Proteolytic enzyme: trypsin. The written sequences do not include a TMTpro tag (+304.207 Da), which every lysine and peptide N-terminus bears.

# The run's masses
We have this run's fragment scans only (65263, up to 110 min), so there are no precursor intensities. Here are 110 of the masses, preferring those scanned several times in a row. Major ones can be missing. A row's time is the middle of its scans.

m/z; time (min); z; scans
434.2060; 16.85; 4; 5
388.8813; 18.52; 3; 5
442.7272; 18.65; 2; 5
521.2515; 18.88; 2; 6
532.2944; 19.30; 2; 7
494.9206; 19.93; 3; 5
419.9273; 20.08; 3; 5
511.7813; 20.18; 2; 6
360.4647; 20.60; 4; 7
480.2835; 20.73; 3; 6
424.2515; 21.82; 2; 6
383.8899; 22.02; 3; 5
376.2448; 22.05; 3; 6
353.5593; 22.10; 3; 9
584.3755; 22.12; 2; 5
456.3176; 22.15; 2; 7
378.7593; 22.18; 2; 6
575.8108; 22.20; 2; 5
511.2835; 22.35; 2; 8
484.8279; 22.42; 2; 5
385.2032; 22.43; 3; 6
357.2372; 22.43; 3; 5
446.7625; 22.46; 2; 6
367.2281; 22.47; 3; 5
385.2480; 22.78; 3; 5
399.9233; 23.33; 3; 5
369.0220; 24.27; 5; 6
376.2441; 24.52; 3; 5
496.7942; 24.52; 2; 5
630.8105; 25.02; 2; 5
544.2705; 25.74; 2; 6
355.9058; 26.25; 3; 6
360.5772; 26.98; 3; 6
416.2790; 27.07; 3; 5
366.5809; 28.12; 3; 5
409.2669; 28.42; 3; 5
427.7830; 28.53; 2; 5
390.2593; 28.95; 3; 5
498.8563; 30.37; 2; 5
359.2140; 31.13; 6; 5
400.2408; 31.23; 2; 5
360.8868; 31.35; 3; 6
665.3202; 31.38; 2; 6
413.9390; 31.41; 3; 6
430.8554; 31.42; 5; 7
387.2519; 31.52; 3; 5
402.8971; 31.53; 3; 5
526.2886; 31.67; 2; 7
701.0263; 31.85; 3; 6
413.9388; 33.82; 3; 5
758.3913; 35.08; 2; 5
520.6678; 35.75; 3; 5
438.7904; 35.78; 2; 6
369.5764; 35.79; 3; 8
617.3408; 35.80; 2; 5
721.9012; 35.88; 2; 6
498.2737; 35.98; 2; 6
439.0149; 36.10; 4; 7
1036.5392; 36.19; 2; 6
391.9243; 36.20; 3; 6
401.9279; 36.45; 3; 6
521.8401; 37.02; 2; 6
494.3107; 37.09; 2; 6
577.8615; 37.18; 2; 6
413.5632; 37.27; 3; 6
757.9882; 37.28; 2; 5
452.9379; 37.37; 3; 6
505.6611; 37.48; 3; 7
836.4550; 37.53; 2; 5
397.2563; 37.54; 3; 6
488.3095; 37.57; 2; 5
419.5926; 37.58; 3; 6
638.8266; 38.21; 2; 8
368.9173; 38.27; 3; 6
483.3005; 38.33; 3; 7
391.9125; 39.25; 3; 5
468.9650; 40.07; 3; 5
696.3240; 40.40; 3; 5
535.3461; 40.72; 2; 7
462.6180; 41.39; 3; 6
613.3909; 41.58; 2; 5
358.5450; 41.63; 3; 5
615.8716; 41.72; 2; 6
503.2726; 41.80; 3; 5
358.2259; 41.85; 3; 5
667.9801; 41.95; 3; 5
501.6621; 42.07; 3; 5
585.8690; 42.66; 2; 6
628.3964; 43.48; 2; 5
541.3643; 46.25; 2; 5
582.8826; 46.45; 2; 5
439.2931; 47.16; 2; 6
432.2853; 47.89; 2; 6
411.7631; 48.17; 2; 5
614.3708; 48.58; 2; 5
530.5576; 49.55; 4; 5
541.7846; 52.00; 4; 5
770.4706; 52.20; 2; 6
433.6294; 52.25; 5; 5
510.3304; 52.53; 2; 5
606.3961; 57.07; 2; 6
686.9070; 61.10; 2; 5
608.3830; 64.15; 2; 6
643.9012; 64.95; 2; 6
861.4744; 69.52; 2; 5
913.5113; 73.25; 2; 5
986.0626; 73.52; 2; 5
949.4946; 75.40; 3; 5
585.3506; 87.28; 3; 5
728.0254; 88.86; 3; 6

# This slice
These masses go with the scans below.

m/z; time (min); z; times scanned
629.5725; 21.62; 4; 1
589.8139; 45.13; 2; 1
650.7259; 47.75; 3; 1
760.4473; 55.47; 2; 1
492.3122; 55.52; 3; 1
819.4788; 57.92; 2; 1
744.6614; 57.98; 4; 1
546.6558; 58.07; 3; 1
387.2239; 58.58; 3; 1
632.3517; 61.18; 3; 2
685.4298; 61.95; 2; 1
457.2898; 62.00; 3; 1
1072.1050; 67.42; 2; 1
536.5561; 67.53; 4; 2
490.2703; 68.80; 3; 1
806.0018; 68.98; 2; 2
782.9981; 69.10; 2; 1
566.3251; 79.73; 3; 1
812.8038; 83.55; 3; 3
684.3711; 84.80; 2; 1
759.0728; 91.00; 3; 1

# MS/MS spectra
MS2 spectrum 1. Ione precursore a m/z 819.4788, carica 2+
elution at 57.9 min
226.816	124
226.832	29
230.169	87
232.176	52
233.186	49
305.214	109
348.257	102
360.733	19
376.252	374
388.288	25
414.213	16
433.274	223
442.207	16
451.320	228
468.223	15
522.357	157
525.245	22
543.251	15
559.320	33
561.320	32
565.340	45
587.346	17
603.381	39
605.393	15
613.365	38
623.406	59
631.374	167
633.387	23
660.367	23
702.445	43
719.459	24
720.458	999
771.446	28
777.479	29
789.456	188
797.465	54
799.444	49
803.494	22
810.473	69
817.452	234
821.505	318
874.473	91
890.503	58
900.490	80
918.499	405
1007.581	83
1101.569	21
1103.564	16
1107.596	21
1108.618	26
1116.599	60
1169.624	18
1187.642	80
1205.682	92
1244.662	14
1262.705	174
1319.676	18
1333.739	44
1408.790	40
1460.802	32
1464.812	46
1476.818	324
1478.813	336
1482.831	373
Interpretation: AGPTWTPTAK - very high, 99%
Interpreted peaks: 305.214 (cleaved tag), 348.257 (a1+), 376.252 (b1+), 433.274 (b2+), 442.207 (internal GPTW), 451.320 (y1+), 522.357 (y2+), 603.381 (a4+), 605.393 (y3-H2O+), 613.365 (b4-H2O+), 623.406 (y3+), 631.374 (b4+), 702.445 (y4-H2O+), 720.458 (y4+), 789.456 (a5+), 799.444 (b5-H2O+), 803.494 (y5-H2O+), 810.473 (precursor-H2O++), 817.452 (b5+), 821.505 (y5+), 890.503 (a6+), 900.490 (b6-H2O+), 918.499 (b6+), 1007.581 (y6+), 1116.599 (b8+), 1169.624 (b9-H2O+), 1187.642 (b9+), 1205.682 (y8+), 1262.705 (y9+)

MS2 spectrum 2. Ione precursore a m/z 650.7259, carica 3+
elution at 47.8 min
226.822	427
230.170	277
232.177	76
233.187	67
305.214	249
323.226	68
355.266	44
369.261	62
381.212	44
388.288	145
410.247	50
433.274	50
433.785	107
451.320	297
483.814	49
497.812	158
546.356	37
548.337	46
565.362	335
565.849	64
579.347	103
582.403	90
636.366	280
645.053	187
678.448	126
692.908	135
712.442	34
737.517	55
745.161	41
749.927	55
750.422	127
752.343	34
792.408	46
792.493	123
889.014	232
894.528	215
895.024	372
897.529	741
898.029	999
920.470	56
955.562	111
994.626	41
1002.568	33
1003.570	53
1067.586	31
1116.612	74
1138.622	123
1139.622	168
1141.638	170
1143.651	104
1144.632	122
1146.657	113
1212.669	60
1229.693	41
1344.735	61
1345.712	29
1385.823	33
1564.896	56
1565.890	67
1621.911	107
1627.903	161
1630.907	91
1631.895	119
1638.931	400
Interpretation: KEQYNLNK at M+1 - very high, 99%
Interpreted peaks: 305.214 (cleaved tag), 369.261 (b1++), 433.785 (b2++), 451.320 (y1+), 497.812 (b3++), 548.337 (y2-NH3+), 565.362 (y2+), 579.347 (b4++), 636.366 (b5++), 678.448 (y3+), 692.908 (b6++), 737.517 (b1+), 749.927 (b7++), 750.422 (b7++ isotope), 792.493 (y4+), 955.562 (y5+), 994.626 (b3+), 1212.669 (y7+)

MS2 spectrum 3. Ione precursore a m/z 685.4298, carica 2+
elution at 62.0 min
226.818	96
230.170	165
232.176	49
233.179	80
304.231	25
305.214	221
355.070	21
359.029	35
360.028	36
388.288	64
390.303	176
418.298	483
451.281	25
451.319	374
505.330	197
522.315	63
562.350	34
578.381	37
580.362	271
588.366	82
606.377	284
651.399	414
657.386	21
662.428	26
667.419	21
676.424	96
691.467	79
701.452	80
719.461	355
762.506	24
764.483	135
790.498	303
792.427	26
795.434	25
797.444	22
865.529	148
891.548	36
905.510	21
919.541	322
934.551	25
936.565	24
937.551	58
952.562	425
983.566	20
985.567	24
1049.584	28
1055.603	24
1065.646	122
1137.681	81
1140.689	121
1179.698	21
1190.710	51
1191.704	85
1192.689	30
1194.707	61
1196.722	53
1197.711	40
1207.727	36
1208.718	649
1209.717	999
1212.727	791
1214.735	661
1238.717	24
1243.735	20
Interpretation: LSTLAEK - very high, 99%
Interpreted peaks: 305.214 (cleaved tag), 390.303 (a1+), 418.298 (b1+), 451.319 (y1+), 505.330 (b2+), 562.350 (y2-H2O+), 578.381 (a3+), 580.362 (y2+), 588.366 (b3-H2O+), 606.377 (b3+), 651.399 (y3+), 676.424 (precursor-H2O++), 691.467 (a4+), 701.452 (b4-H2O+), 719.461 (b4+), 762.506 (a5+), 764.483 (y4+), 790.498 (b5+), 865.529 (y5+), 891.548 (a6+), 919.541 (b6+), 934.551 (y6-H2O+), 952.562 (y6+)

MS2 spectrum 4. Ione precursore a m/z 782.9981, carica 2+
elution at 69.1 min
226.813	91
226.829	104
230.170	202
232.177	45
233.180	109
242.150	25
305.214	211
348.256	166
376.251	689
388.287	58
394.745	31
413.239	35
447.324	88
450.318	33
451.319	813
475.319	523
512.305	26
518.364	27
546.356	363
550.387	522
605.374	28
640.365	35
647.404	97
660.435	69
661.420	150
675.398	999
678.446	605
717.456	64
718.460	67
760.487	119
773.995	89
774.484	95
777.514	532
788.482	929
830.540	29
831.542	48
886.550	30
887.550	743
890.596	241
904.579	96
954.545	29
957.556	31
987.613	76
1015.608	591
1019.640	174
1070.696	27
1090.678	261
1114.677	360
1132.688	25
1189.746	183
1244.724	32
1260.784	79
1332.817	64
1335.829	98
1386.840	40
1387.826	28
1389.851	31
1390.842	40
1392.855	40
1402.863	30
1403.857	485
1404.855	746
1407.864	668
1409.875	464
Interpretation: AVAEIVQVK - very high, 99%
Interpreted peaks: 305.214 (cleaved tag), 348.256 (a1+), 376.251 (b1+), 413.239 (internal VAEI), 447.324 (a2+), 451.319 (y1+), 475.319 (b2+), 518.364 (a3+), 546.356 (b3+), 550.387 (y2+), 647.404 (a4+), 660.435 (y3-H2O+), 661.420 (y3-NH3+), 675.398 (b4+), 678.446 (y3+), 760.487 (y4-NH3+), 773.995 (precursor-H2O++), 774.484 (precursor-NH3++), 777.514 (y4+), 788.482 (b5+), 887.550 (b6+), 890.596 (y5+), 987.613 (a7+), 1015.608 (b7+), 1019.640 (y6+), 1090.678 (y7+), 1114.677 (b8+), 1189.746 (y8+)

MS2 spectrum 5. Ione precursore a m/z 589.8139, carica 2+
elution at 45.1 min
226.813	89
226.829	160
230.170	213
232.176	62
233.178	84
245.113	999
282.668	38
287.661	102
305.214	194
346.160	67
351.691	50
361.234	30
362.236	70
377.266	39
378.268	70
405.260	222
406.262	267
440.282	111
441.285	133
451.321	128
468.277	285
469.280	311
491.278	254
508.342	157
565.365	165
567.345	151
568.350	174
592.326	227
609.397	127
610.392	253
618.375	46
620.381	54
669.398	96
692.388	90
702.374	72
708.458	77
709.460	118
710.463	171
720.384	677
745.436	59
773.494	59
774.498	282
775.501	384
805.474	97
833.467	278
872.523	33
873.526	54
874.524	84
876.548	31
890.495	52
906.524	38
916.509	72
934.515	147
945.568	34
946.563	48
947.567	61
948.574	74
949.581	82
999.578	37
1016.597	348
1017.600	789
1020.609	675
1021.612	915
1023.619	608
Interpretation: GETQLTPE - very high, 99%
Interpreted peaks: 245.113 (y2+), 305.214 (cleaved tag), 346.160 (y3+), 362.236 (b1+), 491.278 (b2+), 592.326 (b3+), 692.388 (a4+), 702.374 (b4-H2O+), 720.384 (b4+), 805.474 (a5+), 833.467 (b5+), 906.524 (a6+), 916.509 (b6-H2O+), 934.515 (b6+)

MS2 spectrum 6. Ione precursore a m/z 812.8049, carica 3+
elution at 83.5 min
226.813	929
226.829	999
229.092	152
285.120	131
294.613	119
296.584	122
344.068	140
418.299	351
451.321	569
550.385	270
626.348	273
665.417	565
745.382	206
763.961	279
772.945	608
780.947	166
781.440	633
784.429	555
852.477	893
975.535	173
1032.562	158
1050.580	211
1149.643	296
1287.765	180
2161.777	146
Interpretation: ITFN[Deamidated]APTVPVVNNVDVK - high, 95%
Interpreted peaks: 229.092 (internal NN), 418.299 (b1+), 451.321 (y1+), 550.385 (y2+), 665.417 (y3+), 781.440 (b4+), 852.477 (b5+), 975.535 (y6-NH3+), 1032.562 (b7-H2O+), 1050.580 (b7+), 1149.643 (b8+), 1287.765 (y9+)

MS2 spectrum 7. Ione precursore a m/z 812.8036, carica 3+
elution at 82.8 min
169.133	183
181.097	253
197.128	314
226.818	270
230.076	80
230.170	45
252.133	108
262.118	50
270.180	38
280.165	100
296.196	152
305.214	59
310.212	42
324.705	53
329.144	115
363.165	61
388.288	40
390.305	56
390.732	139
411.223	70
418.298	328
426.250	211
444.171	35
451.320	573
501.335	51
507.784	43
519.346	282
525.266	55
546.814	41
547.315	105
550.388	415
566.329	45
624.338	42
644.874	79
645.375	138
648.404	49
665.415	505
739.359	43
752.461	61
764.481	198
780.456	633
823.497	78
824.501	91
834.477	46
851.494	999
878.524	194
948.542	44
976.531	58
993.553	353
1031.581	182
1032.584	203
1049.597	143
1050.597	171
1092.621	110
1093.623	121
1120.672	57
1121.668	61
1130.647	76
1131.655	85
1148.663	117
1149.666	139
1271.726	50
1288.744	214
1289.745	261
The same precursor as scan 6. A modification may sit on another residue here, which would move the fragments between the two sites. Shared peaks include that scan's b1+, y1+, y2+ and y3+.
Interpretation: ITFNAPTVPVVN[Deamidated]NVDVK - high, 95%
Interpreted peaks: 169.133 (internal VP-CO), 197.128 (internal VP), 230.076 (internal N[Deamidated]N), 262.118 (internal FN), 296.196 (internal VPV), 305.214 (cleaved tag), 329.144 (internal VN[Deamidated]N), 363.165 (internal TFN), 390.305 (a1+), 411.223 (internal PVVN[Deamidated]), 418.298 (b1+), 444.171 (internal N[Deamidated]NVD), 451.320 (y1+), 501.335 (b2-H2O+), 519.346 (b2+), 525.266 (internal PVVN[Deamidated]N), 546.814 (y7++), 550.388 (y2+), 624.338 (internal PVVN[Deamidated]NV), 644.874 (y9++), 648.404 (b3-H2O+), 665.415 (y3+), 752.461 (a4+), 764.481 (y4+), 780.456 (b4+), 823.497 (a5+), 851.494 (b5+), 878.524 (y5+), 948.542 (b6+), 976.531 (y6-NH3+), 993.553 (y6+), 1031.581 (b7-H2O+), 1032.584 (b7-H2O+ isotope), 1049.597 (b7+), 1050.597 (b7+ isotope), 1092.621 (y7+), 1093.623 (y7+ isotope), 1120.672 (a8+), 1121.668 (a8+ isotope), 1130.647 (b8-H2O+), 1131.655 (b8-H2O+ isotope), 1148.663 (b8+), 1149.666 (b8+ isotope), 1271.726 (y9-NH3+), 1288.744 (y9+), 1289.745 (y9+ isotope)

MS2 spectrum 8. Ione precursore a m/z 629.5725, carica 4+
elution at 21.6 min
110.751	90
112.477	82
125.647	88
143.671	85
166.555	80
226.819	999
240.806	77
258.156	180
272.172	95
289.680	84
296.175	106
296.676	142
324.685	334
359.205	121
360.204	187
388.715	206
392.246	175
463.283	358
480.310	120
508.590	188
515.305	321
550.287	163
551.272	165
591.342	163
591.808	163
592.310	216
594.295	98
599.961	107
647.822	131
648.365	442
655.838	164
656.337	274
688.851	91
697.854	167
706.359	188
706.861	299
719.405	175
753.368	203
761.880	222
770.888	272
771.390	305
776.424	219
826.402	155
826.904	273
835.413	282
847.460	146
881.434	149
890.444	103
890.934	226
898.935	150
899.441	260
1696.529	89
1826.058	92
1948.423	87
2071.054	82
Interpretation: SAQGAGAQQ[Deamidated]TQGGGQRPDSRPR - moderate, 70% or SAQGAGAQQTQ[Deamidated]GGGQRPDSRPR - very low, 15% or SAQGAGAQ[Deamidated]QTQGGGQRPDSRPR - very low, 10%
Too few site-determining ions to place the modification firmly.
Interpreted peaks for the first candidate: 258.156 (y4++), 272.172 (y2+), 392.246 (b1+), 463.283 (b2+), 515.305 (y4+), 591.342 (b3+), 591.808 (y11++), 592.310 (y11++ isotope), 648.365 (b4+), 655.838 (y12++), 697.854 (y13-NH3++), 706.359 (y13++), 706.861 (y13++ isotope), 719.405 (b5+), 761.880 (y14-H2O++), 770.888 (y14++), 771.390 (y14++ isotope), 776.424 (b6+), 826.402 (y15-NH3++), 826.904 (y15-NH3++ isotope), 847.460 (b7+), 898.935 (y17++), 899.441 (y17++ isotope)

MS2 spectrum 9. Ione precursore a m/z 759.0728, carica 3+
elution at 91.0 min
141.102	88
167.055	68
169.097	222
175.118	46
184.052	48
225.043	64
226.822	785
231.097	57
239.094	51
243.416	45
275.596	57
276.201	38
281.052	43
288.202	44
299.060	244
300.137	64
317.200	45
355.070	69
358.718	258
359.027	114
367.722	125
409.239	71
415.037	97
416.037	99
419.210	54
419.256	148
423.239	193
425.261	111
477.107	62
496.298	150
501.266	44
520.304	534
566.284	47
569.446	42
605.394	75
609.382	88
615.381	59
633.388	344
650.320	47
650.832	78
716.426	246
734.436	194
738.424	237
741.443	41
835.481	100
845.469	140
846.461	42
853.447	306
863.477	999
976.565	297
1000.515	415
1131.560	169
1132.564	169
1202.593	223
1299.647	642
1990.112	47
Interpretation: NTITELPAMFDELAHIR - very high, 99%
Interpreted peaks: 141.102 (internal PA-CO), 169.097 (internal PA), 175.118 (y1+), 231.097 (internal TE), 288.202 (y2+), 300.137 (internal PAM), 419.256 (b1+), 425.261 (y3+), 496.298 (y4+), 520.304 (b2+), 566.284 (y9++), 605.394 (a3+), 609.382 (y5+), 615.381 (b3-H2O+), 633.388 (b3+), 716.426 (b4-H2O+), 734.436 (b4+), 738.424 (y6+), 835.481 (a5+), 845.469 (b5-H2O+), 853.447 (y7+), 863.477 (b5+), 976.565 (b6+), 1000.515 (y8+), 1131.560 (y9+), 1132.564 (y9+ isotope), 1202.593 (y10+), 1299.647 (y11+)

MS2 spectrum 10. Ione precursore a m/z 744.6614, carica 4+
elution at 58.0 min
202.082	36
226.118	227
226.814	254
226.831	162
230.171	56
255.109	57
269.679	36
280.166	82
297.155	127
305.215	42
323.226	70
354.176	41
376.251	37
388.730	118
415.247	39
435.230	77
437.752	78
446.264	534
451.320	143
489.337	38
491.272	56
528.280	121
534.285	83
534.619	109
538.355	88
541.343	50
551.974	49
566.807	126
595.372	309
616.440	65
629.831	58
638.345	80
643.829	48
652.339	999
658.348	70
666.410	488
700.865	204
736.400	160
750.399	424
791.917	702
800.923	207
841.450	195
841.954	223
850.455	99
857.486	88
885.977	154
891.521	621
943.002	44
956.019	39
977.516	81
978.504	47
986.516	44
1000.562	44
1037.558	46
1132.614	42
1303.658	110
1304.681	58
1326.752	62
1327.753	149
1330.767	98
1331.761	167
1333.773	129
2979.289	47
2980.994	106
Interpretation: SQTVHFQGNPVTVANSIPQAGSK - very high, 99%
Interpreted peaks: 202.082 (internal NS), 226.118 (internal PQ), 269.679 (y2++), 297.155 (internal PQA), 305.215 (cleaved tag), 354.176 (internal PQAG), 388.730 (y5-H2O++), 437.752 (y6-NH3++), 446.264 (y6++), 451.320 (y1+), 538.355 (y2+), 566.807 (b7++), 595.372 (y3+), 643.829 (b9-NH3++), 652.339 (b9++), 666.410 (y4+), 700.865 (b10++), 750.399 (b11++), 791.917 (b12-H2O++), 800.923 (b12++), 841.450 (b13-H2O++), 841.954 (b13-H2O++ isotope), 850.455 (b13++), 857.486 (b5+), 885.977 (b14++), 891.521 (y6+), 943.002 (b15++), 977.516 (b16-H2O++), 986.516 (b16++), 1132.614 (b7+)

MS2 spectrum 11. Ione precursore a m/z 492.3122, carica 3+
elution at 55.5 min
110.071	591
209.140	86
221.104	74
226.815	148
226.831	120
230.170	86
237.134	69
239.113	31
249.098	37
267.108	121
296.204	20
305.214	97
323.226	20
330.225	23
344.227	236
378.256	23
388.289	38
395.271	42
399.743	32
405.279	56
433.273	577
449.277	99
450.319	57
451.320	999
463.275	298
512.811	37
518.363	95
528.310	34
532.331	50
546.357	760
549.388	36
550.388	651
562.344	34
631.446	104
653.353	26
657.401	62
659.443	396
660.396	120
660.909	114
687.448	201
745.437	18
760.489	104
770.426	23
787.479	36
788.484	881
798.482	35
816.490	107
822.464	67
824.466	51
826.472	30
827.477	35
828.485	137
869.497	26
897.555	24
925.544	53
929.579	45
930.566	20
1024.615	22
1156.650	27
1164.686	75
Interpretation: QLLEHVK - very high, 99%
Interpreted peaks: 110.071 (imm(H)), 209.140 (internal HV-CO), 237.134 (internal HV), 239.113 (internal EH-CO), 249.098 (internal EH-H2O), 267.108 (internal EH), 305.214 (cleaved tag), 344.227 (y3++), 399.743 (y4-H2O++), 405.279 (a1+), 433.273 (b1+), 451.320 (y1+), 463.275 (b5++), 512.811 (b6++), 518.363 (a2+), 546.357 (b2+), 550.388 (y2+), 631.446 (a3+), 659.443 (b3+), 687.448 (y3+), 760.489 (a4+), 788.484 (b4+), 798.482 (y4-H2O+), 816.490 (y4+), 925.544 (b5+), 929.579 (y5+), 1024.615 (b6+)

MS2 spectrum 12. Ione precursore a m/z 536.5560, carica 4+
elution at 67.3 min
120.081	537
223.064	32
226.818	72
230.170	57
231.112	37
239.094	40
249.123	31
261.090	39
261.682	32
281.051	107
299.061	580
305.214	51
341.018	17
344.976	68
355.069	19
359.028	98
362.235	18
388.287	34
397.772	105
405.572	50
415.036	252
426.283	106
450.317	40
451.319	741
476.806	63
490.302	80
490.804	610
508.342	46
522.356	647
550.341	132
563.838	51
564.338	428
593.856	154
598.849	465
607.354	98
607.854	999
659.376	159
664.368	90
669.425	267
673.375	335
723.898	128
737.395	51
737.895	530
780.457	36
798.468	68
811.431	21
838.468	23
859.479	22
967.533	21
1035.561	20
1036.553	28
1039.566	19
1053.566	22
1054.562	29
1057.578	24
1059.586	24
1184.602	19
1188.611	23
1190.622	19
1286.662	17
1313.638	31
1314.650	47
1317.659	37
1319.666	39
Interpretation: GKGEFSMEFAK - very high, 99%
Interpreted peaks: 120.081 (imm(F)), 261.090 (internal ME), 261.682 (y2++), 305.214 (cleaved tag), 362.235 (b1+), 397.772 (b2++), 426.283 (b3++), 451.319 (y1+), 490.804 (b4++), 522.356 (y2+), 564.338 (b5++), 598.849 (b6-H2O++), 607.854 (b6++), 664.368 (b7-H2O++), 669.425 (y3+), 673.375 (b7++), 737.895 (b8++), 780.457 (y4-H2O+), 798.468 (y4+), 811.431 (b9++)

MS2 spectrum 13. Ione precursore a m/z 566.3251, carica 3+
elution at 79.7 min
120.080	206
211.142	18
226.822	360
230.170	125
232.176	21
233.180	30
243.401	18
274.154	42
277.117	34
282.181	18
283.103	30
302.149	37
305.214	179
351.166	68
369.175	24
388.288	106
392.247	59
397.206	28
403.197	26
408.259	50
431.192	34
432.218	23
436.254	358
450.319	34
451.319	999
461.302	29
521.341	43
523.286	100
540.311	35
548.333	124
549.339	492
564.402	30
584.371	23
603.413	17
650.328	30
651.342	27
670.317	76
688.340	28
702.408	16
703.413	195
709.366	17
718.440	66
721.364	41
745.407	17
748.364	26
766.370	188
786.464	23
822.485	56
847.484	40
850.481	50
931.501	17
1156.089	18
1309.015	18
Interpretation: no confident match

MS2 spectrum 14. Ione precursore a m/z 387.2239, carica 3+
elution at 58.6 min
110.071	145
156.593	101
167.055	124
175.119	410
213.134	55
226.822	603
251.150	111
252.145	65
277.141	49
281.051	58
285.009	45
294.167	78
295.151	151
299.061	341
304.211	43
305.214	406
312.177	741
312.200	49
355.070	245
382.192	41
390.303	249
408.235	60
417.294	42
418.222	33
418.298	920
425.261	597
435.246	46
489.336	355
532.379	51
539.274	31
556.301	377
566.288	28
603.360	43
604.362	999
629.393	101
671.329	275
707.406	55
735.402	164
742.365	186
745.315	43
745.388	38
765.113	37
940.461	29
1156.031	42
Interpretation: LADMLHR - very high, 99%
Interpreted peaks: 110.071 (imm(H)), 156.593 (y2++), 175.119 (y1+), 213.134 (y3++), 251.150 (internal LH), 294.167 (y2-H2O+), 295.151 (y2-NH3+), 305.214 (cleaved tag), 312.177 (y2+), 382.192 (internal MLH), 390.303 (a1+), 408.235 (y3-NH3+), 418.298 (b1+), 425.261 (y3+), 489.336 (b2+), 539.274 (y4-NH3+), 556.301 (y4+), 604.362 (b3+), 671.329 (y5+), 707.406 (a4+), 735.402 (b4+), 742.365 (y6+)

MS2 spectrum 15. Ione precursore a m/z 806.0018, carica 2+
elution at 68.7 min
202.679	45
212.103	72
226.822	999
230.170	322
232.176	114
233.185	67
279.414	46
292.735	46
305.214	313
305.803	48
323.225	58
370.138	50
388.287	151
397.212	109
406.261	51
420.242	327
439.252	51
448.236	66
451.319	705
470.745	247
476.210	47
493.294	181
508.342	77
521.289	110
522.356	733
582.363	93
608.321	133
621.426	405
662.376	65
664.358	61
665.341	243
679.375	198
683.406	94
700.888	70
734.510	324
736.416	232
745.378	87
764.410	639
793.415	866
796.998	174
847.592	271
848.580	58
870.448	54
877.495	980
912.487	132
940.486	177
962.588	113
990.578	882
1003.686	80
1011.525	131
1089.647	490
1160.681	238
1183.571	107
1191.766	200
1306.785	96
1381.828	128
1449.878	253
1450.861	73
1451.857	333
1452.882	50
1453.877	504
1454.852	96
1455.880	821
Interpretation: DTSGVLLVAK - very high, 99%
Interpreted peaks: 305.214 (cleaved tag), 420.242 (b1+), 451.319 (y1+), 493.294 (a2+), 521.289 (b2+), 522.356 (y2+), 608.321 (b3+), 621.426 (y3+), 665.341 (b4+), 734.510 (y4+), 736.416 (a5+), 764.410 (b5+), 796.998 (precursor-H2O++), 847.592 (y5+), 877.495 (b6+), 962.588 (a7+), 990.578 (b7+), 1003.686 (y7+), 1089.647 (b8+), 1160.681 (b9+), 1191.766 (y9+)

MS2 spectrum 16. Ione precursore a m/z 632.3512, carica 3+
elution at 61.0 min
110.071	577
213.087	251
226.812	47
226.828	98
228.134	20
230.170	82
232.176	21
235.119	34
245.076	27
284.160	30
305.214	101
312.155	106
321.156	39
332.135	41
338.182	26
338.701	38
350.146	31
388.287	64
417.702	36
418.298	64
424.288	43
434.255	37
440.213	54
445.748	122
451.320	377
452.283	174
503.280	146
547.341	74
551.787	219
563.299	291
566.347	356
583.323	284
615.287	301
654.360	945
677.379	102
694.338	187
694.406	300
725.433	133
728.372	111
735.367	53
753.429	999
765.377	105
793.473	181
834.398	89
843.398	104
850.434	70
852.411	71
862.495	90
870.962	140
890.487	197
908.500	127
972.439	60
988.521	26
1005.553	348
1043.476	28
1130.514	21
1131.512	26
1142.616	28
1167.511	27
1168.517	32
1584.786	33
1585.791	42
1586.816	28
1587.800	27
Interpretation: FMAVHPDVQDK - very high, 99%
Interpreted peaks: 110.071 (imm(H)), 213.087 (internal PD), 228.134 (internal VQ), 235.119 (internal HP), 305.214 (cleaved tag), 312.155 (internal PDV), 338.701 (y3-H2O++), 350.146 (internal HPD), 424.288 (a1+), 440.213 (internal PDVQ), 445.748 (b5++), 451.320 (y1+), 452.283 (b1+), 503.280 (y6++), 551.787 (b7++), 563.299 (y7-NH3++), 566.347 (y2+), 583.323 (b2+), 654.360 (b3+), 677.379 (y3-NH3+), 694.406 (y3+), 725.433 (a4+), 753.429 (b4+), 793.473 (y4+), 862.495 (a5+), 890.487 (b5+), 908.500 (y5+), 988.521 (y6-NH3+), 1005.553 (y6+), 1142.616 (y7+)
Another precursor seems to contribute: EEMASAEDLGGYYR [z=3] - 338.182 (y2+), 615.287 (y5+), 694.338 (b3+), 728.372 (y6+), 765.377 (b4+), 843.398 (y7+), 852.411 (b5+), 972.439 (y8+), 1043.476 (y9+), 1130.514 (y10+), 1167.511 (b8+)

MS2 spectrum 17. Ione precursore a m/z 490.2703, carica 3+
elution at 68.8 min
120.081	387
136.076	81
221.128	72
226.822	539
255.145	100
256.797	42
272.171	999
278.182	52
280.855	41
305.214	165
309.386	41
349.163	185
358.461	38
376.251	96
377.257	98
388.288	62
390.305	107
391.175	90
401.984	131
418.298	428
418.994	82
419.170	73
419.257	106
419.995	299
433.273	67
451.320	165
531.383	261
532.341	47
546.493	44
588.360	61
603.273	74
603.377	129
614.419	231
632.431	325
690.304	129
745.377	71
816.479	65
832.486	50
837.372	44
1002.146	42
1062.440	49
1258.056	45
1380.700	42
Interpretation: ILTFSSEDPR - moderate, 75% or LLTFSSEDPR - very low, 20%
The I/L forms fit the peaks equally well.
Interpreted peaks for the first candidate: 120.081 (imm(F)), 255.145 (y2-NH3+), 272.171 (y2+), 305.214 (cleaved tag), 390.305 (a1+), 418.298 (b1+), 531.383 (b2+), 603.273 (y5+), 614.419 (b3-H2O+), 632.431 (b3+), 690.304 (y6+), 837.372 (y7+)

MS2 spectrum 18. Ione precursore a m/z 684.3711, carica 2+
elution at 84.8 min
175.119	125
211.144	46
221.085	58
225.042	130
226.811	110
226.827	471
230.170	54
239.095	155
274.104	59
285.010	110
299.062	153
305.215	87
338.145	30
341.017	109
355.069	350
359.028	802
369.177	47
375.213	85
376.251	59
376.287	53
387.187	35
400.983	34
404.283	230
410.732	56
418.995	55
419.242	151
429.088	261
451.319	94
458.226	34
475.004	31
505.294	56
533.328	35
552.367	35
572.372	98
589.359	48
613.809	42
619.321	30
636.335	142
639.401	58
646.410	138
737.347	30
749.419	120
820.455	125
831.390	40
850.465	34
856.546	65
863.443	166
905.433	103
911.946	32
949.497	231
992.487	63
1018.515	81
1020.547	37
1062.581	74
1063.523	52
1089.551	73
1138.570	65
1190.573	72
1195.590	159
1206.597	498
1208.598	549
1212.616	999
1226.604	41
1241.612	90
Interpretation: AEMLAELMR - very high, 99%
Interpreted peaks: 175.119 (y1+), 305.215 (cleaved tag), 376.251 (b1+), 419.242 (y3+), 505.294 (b2+), 619.321 (y5+), 636.335 (b3+), 749.419 (b4+), 820.455 (b5+), 863.443 (y7+), 949.497 (b6+), 992.487 (y8+), 1062.581 (b7+)

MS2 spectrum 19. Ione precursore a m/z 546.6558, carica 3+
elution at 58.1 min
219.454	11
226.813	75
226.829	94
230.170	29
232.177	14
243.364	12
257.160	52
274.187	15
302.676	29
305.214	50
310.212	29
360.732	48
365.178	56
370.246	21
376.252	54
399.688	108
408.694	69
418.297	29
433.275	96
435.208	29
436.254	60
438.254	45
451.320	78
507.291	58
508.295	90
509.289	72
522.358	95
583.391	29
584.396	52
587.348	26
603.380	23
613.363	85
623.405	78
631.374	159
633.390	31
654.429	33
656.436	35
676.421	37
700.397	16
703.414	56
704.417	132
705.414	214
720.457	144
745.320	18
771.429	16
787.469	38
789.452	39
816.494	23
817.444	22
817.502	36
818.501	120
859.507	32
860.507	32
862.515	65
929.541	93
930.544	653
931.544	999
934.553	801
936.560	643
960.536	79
Same neutral mass as scan 1, in a different charge state and at about the same time. Shared peaks include scan 1's b1+, b2+, b4+, y1+, y2+, y3+ and y4+.
Interpretation: AGPTWTPTAK - high, 90%
Interpreted peaks: 305.214 (cleaved tag), 360.732 (y4++), 376.252 (b1+), 433.275 (b2+), 451.320 (y1+), 522.358 (y2+), 603.380 (a4+), 613.363 (b4-H2O+), 623.405 (y3+), 631.374 (b4+), 720.457 (y4+)
Another precursor seems to contribute: MAPVIVR [z=2] - 274.187 (y2+), 507.291 (b2+), 583.391 (y5+), 654.429 (y6+), 703.414 (b4+), 816.494 (b5+)

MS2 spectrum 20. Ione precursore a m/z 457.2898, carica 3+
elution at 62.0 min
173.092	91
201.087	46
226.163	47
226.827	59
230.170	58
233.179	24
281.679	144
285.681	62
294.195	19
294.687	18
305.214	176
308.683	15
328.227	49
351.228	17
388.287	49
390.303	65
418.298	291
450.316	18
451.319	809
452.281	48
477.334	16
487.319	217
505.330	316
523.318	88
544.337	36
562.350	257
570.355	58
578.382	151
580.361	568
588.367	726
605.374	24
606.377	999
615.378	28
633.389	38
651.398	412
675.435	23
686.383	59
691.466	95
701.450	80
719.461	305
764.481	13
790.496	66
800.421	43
Same neutral mass as scan 3, at another charge and at about the same time. Shared peaks include that scan's b2+, b3+, b4+, b5+, y1+, y2+, y3+ and y4+.
Interpretation: LSTLAEK - very high, 99%
Interpreted peaks: 173.092 (internal AE-CO), 201.087 (internal AE), 226.163 (y1++), 281.679 (y2-H2O++), 305.214 (cleaved tag), 390.303 (a1+), 418.298 (b1+), 451.319 (y1+), 477.334 (a2+), 487.319 (b2-H2O+), 505.330 (b2+), 562.350 (y2-H2O+), 578.382 (a3+), 580.361 (y2+), 588.367 (b3-H2O+), 606.377 (b3+), 633.389 (y3-H2O+), 651.398 (y3+), 691.466 (a4+), 701.450 (b4-H2O+), 719.461 (b4+), 764.481 (y4+), 790.496 (b5+)

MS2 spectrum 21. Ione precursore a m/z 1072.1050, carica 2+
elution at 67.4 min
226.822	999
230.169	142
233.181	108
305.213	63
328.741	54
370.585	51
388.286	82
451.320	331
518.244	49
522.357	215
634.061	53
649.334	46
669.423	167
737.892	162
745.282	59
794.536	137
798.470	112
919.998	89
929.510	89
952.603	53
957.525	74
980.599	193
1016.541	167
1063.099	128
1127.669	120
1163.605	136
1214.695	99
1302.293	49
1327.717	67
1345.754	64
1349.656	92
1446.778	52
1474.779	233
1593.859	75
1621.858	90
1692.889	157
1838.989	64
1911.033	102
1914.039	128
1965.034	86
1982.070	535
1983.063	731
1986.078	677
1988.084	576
The same neutral mass as scan 12, in a different charge state and at about the same time. The peaks in common include that scan's b8++, y1+, y2+, y3+ and y4+.
Interpretation: GKGEFSMEFAK - very high, 99%
Interpreted peaks: 305.213 (cleaved tag), 451.320 (y1+), 522.357 (y2+), 669.423 (y3+), 737.892 (b8++), 794.536 (b2+), 798.470 (y4+), 929.510 (y5+), 952.603 (a4+), 980.599 (b4+), 1016.541 (y6+), 1063.099 (precursor-H2O++), 1127.669 (b5+), 1163.605 (y7+), 1214.695 (b6+), 1327.717 (b7-H2O+), 1345.754 (b7+), 1349.656 (y9+), 1474.779 (b8+), 1593.859 (a9+), 1621.858 (b9+), 1692.889 (b10+)

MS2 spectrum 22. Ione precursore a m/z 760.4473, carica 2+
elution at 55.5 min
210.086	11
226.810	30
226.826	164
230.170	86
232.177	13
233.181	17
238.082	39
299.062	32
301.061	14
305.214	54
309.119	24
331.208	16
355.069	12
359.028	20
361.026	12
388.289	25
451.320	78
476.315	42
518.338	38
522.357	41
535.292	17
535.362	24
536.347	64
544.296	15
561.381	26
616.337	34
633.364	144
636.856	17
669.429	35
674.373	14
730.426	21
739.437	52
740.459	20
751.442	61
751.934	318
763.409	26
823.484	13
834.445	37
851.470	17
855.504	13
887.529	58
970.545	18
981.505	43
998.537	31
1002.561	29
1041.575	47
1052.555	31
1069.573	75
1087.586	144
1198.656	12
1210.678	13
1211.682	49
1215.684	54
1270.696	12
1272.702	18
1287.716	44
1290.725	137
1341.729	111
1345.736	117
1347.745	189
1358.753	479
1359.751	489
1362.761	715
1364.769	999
Interpretation: GRDFAFAK - very high, 99%
Interpreted peaks: 305.214 (cleaved tag), 451.320 (y1+), 518.338 (b2+), 522.357 (y2+), 535.292 (b7++), 616.337 (b3-NH3+), 633.364 (b3+), 669.429 (y3+), 740.459 (y4+), 751.442 (precursor-H2O++), 751.934 (precursor-NH3++), 763.409 (b4-NH3+), 834.445 (b5-NH3+), 851.470 (b5+), 887.529 (y5+), 970.545 (a6+), 981.505 (b6-NH3+), 998.537 (b6+), 1002.561 (y6+), 1041.575 (a7+), 1052.555 (b7-NH3+), 1069.573 (b7+)

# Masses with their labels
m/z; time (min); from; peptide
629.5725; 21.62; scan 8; SAQGAGAQQ[Deamidated]TQGGGQRPDSRPR (site uncertain)
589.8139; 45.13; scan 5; GETQLTPE
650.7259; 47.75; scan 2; KEQYNLNK at M+1
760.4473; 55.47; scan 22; GRDFAFAK
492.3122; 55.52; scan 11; QLLEHVK
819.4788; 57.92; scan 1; AGPTWTPTAK
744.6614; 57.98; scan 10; SQTVHFQGNPVTVANSIPQAGSK
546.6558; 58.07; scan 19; AGPTWTPTAK
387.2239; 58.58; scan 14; LADMLHR
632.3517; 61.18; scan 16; FMAVHPDVQDK
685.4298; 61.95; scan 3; LSTLAEK
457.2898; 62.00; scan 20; LSTLAEK
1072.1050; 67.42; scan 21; GKGEFSMEFAK
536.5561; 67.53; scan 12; GKGEFSMEFAK
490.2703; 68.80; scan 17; ILTFSSEDPR (I or L uncertain)
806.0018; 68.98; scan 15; DTSGVLLVAK
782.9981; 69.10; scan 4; AVAEIVQVK
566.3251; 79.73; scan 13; not assigned
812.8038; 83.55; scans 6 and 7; ITFN[Deamidated]APTVPVVNNVDVK
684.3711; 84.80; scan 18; AEMLAELMR
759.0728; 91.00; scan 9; NTITELPAMFDELAHIR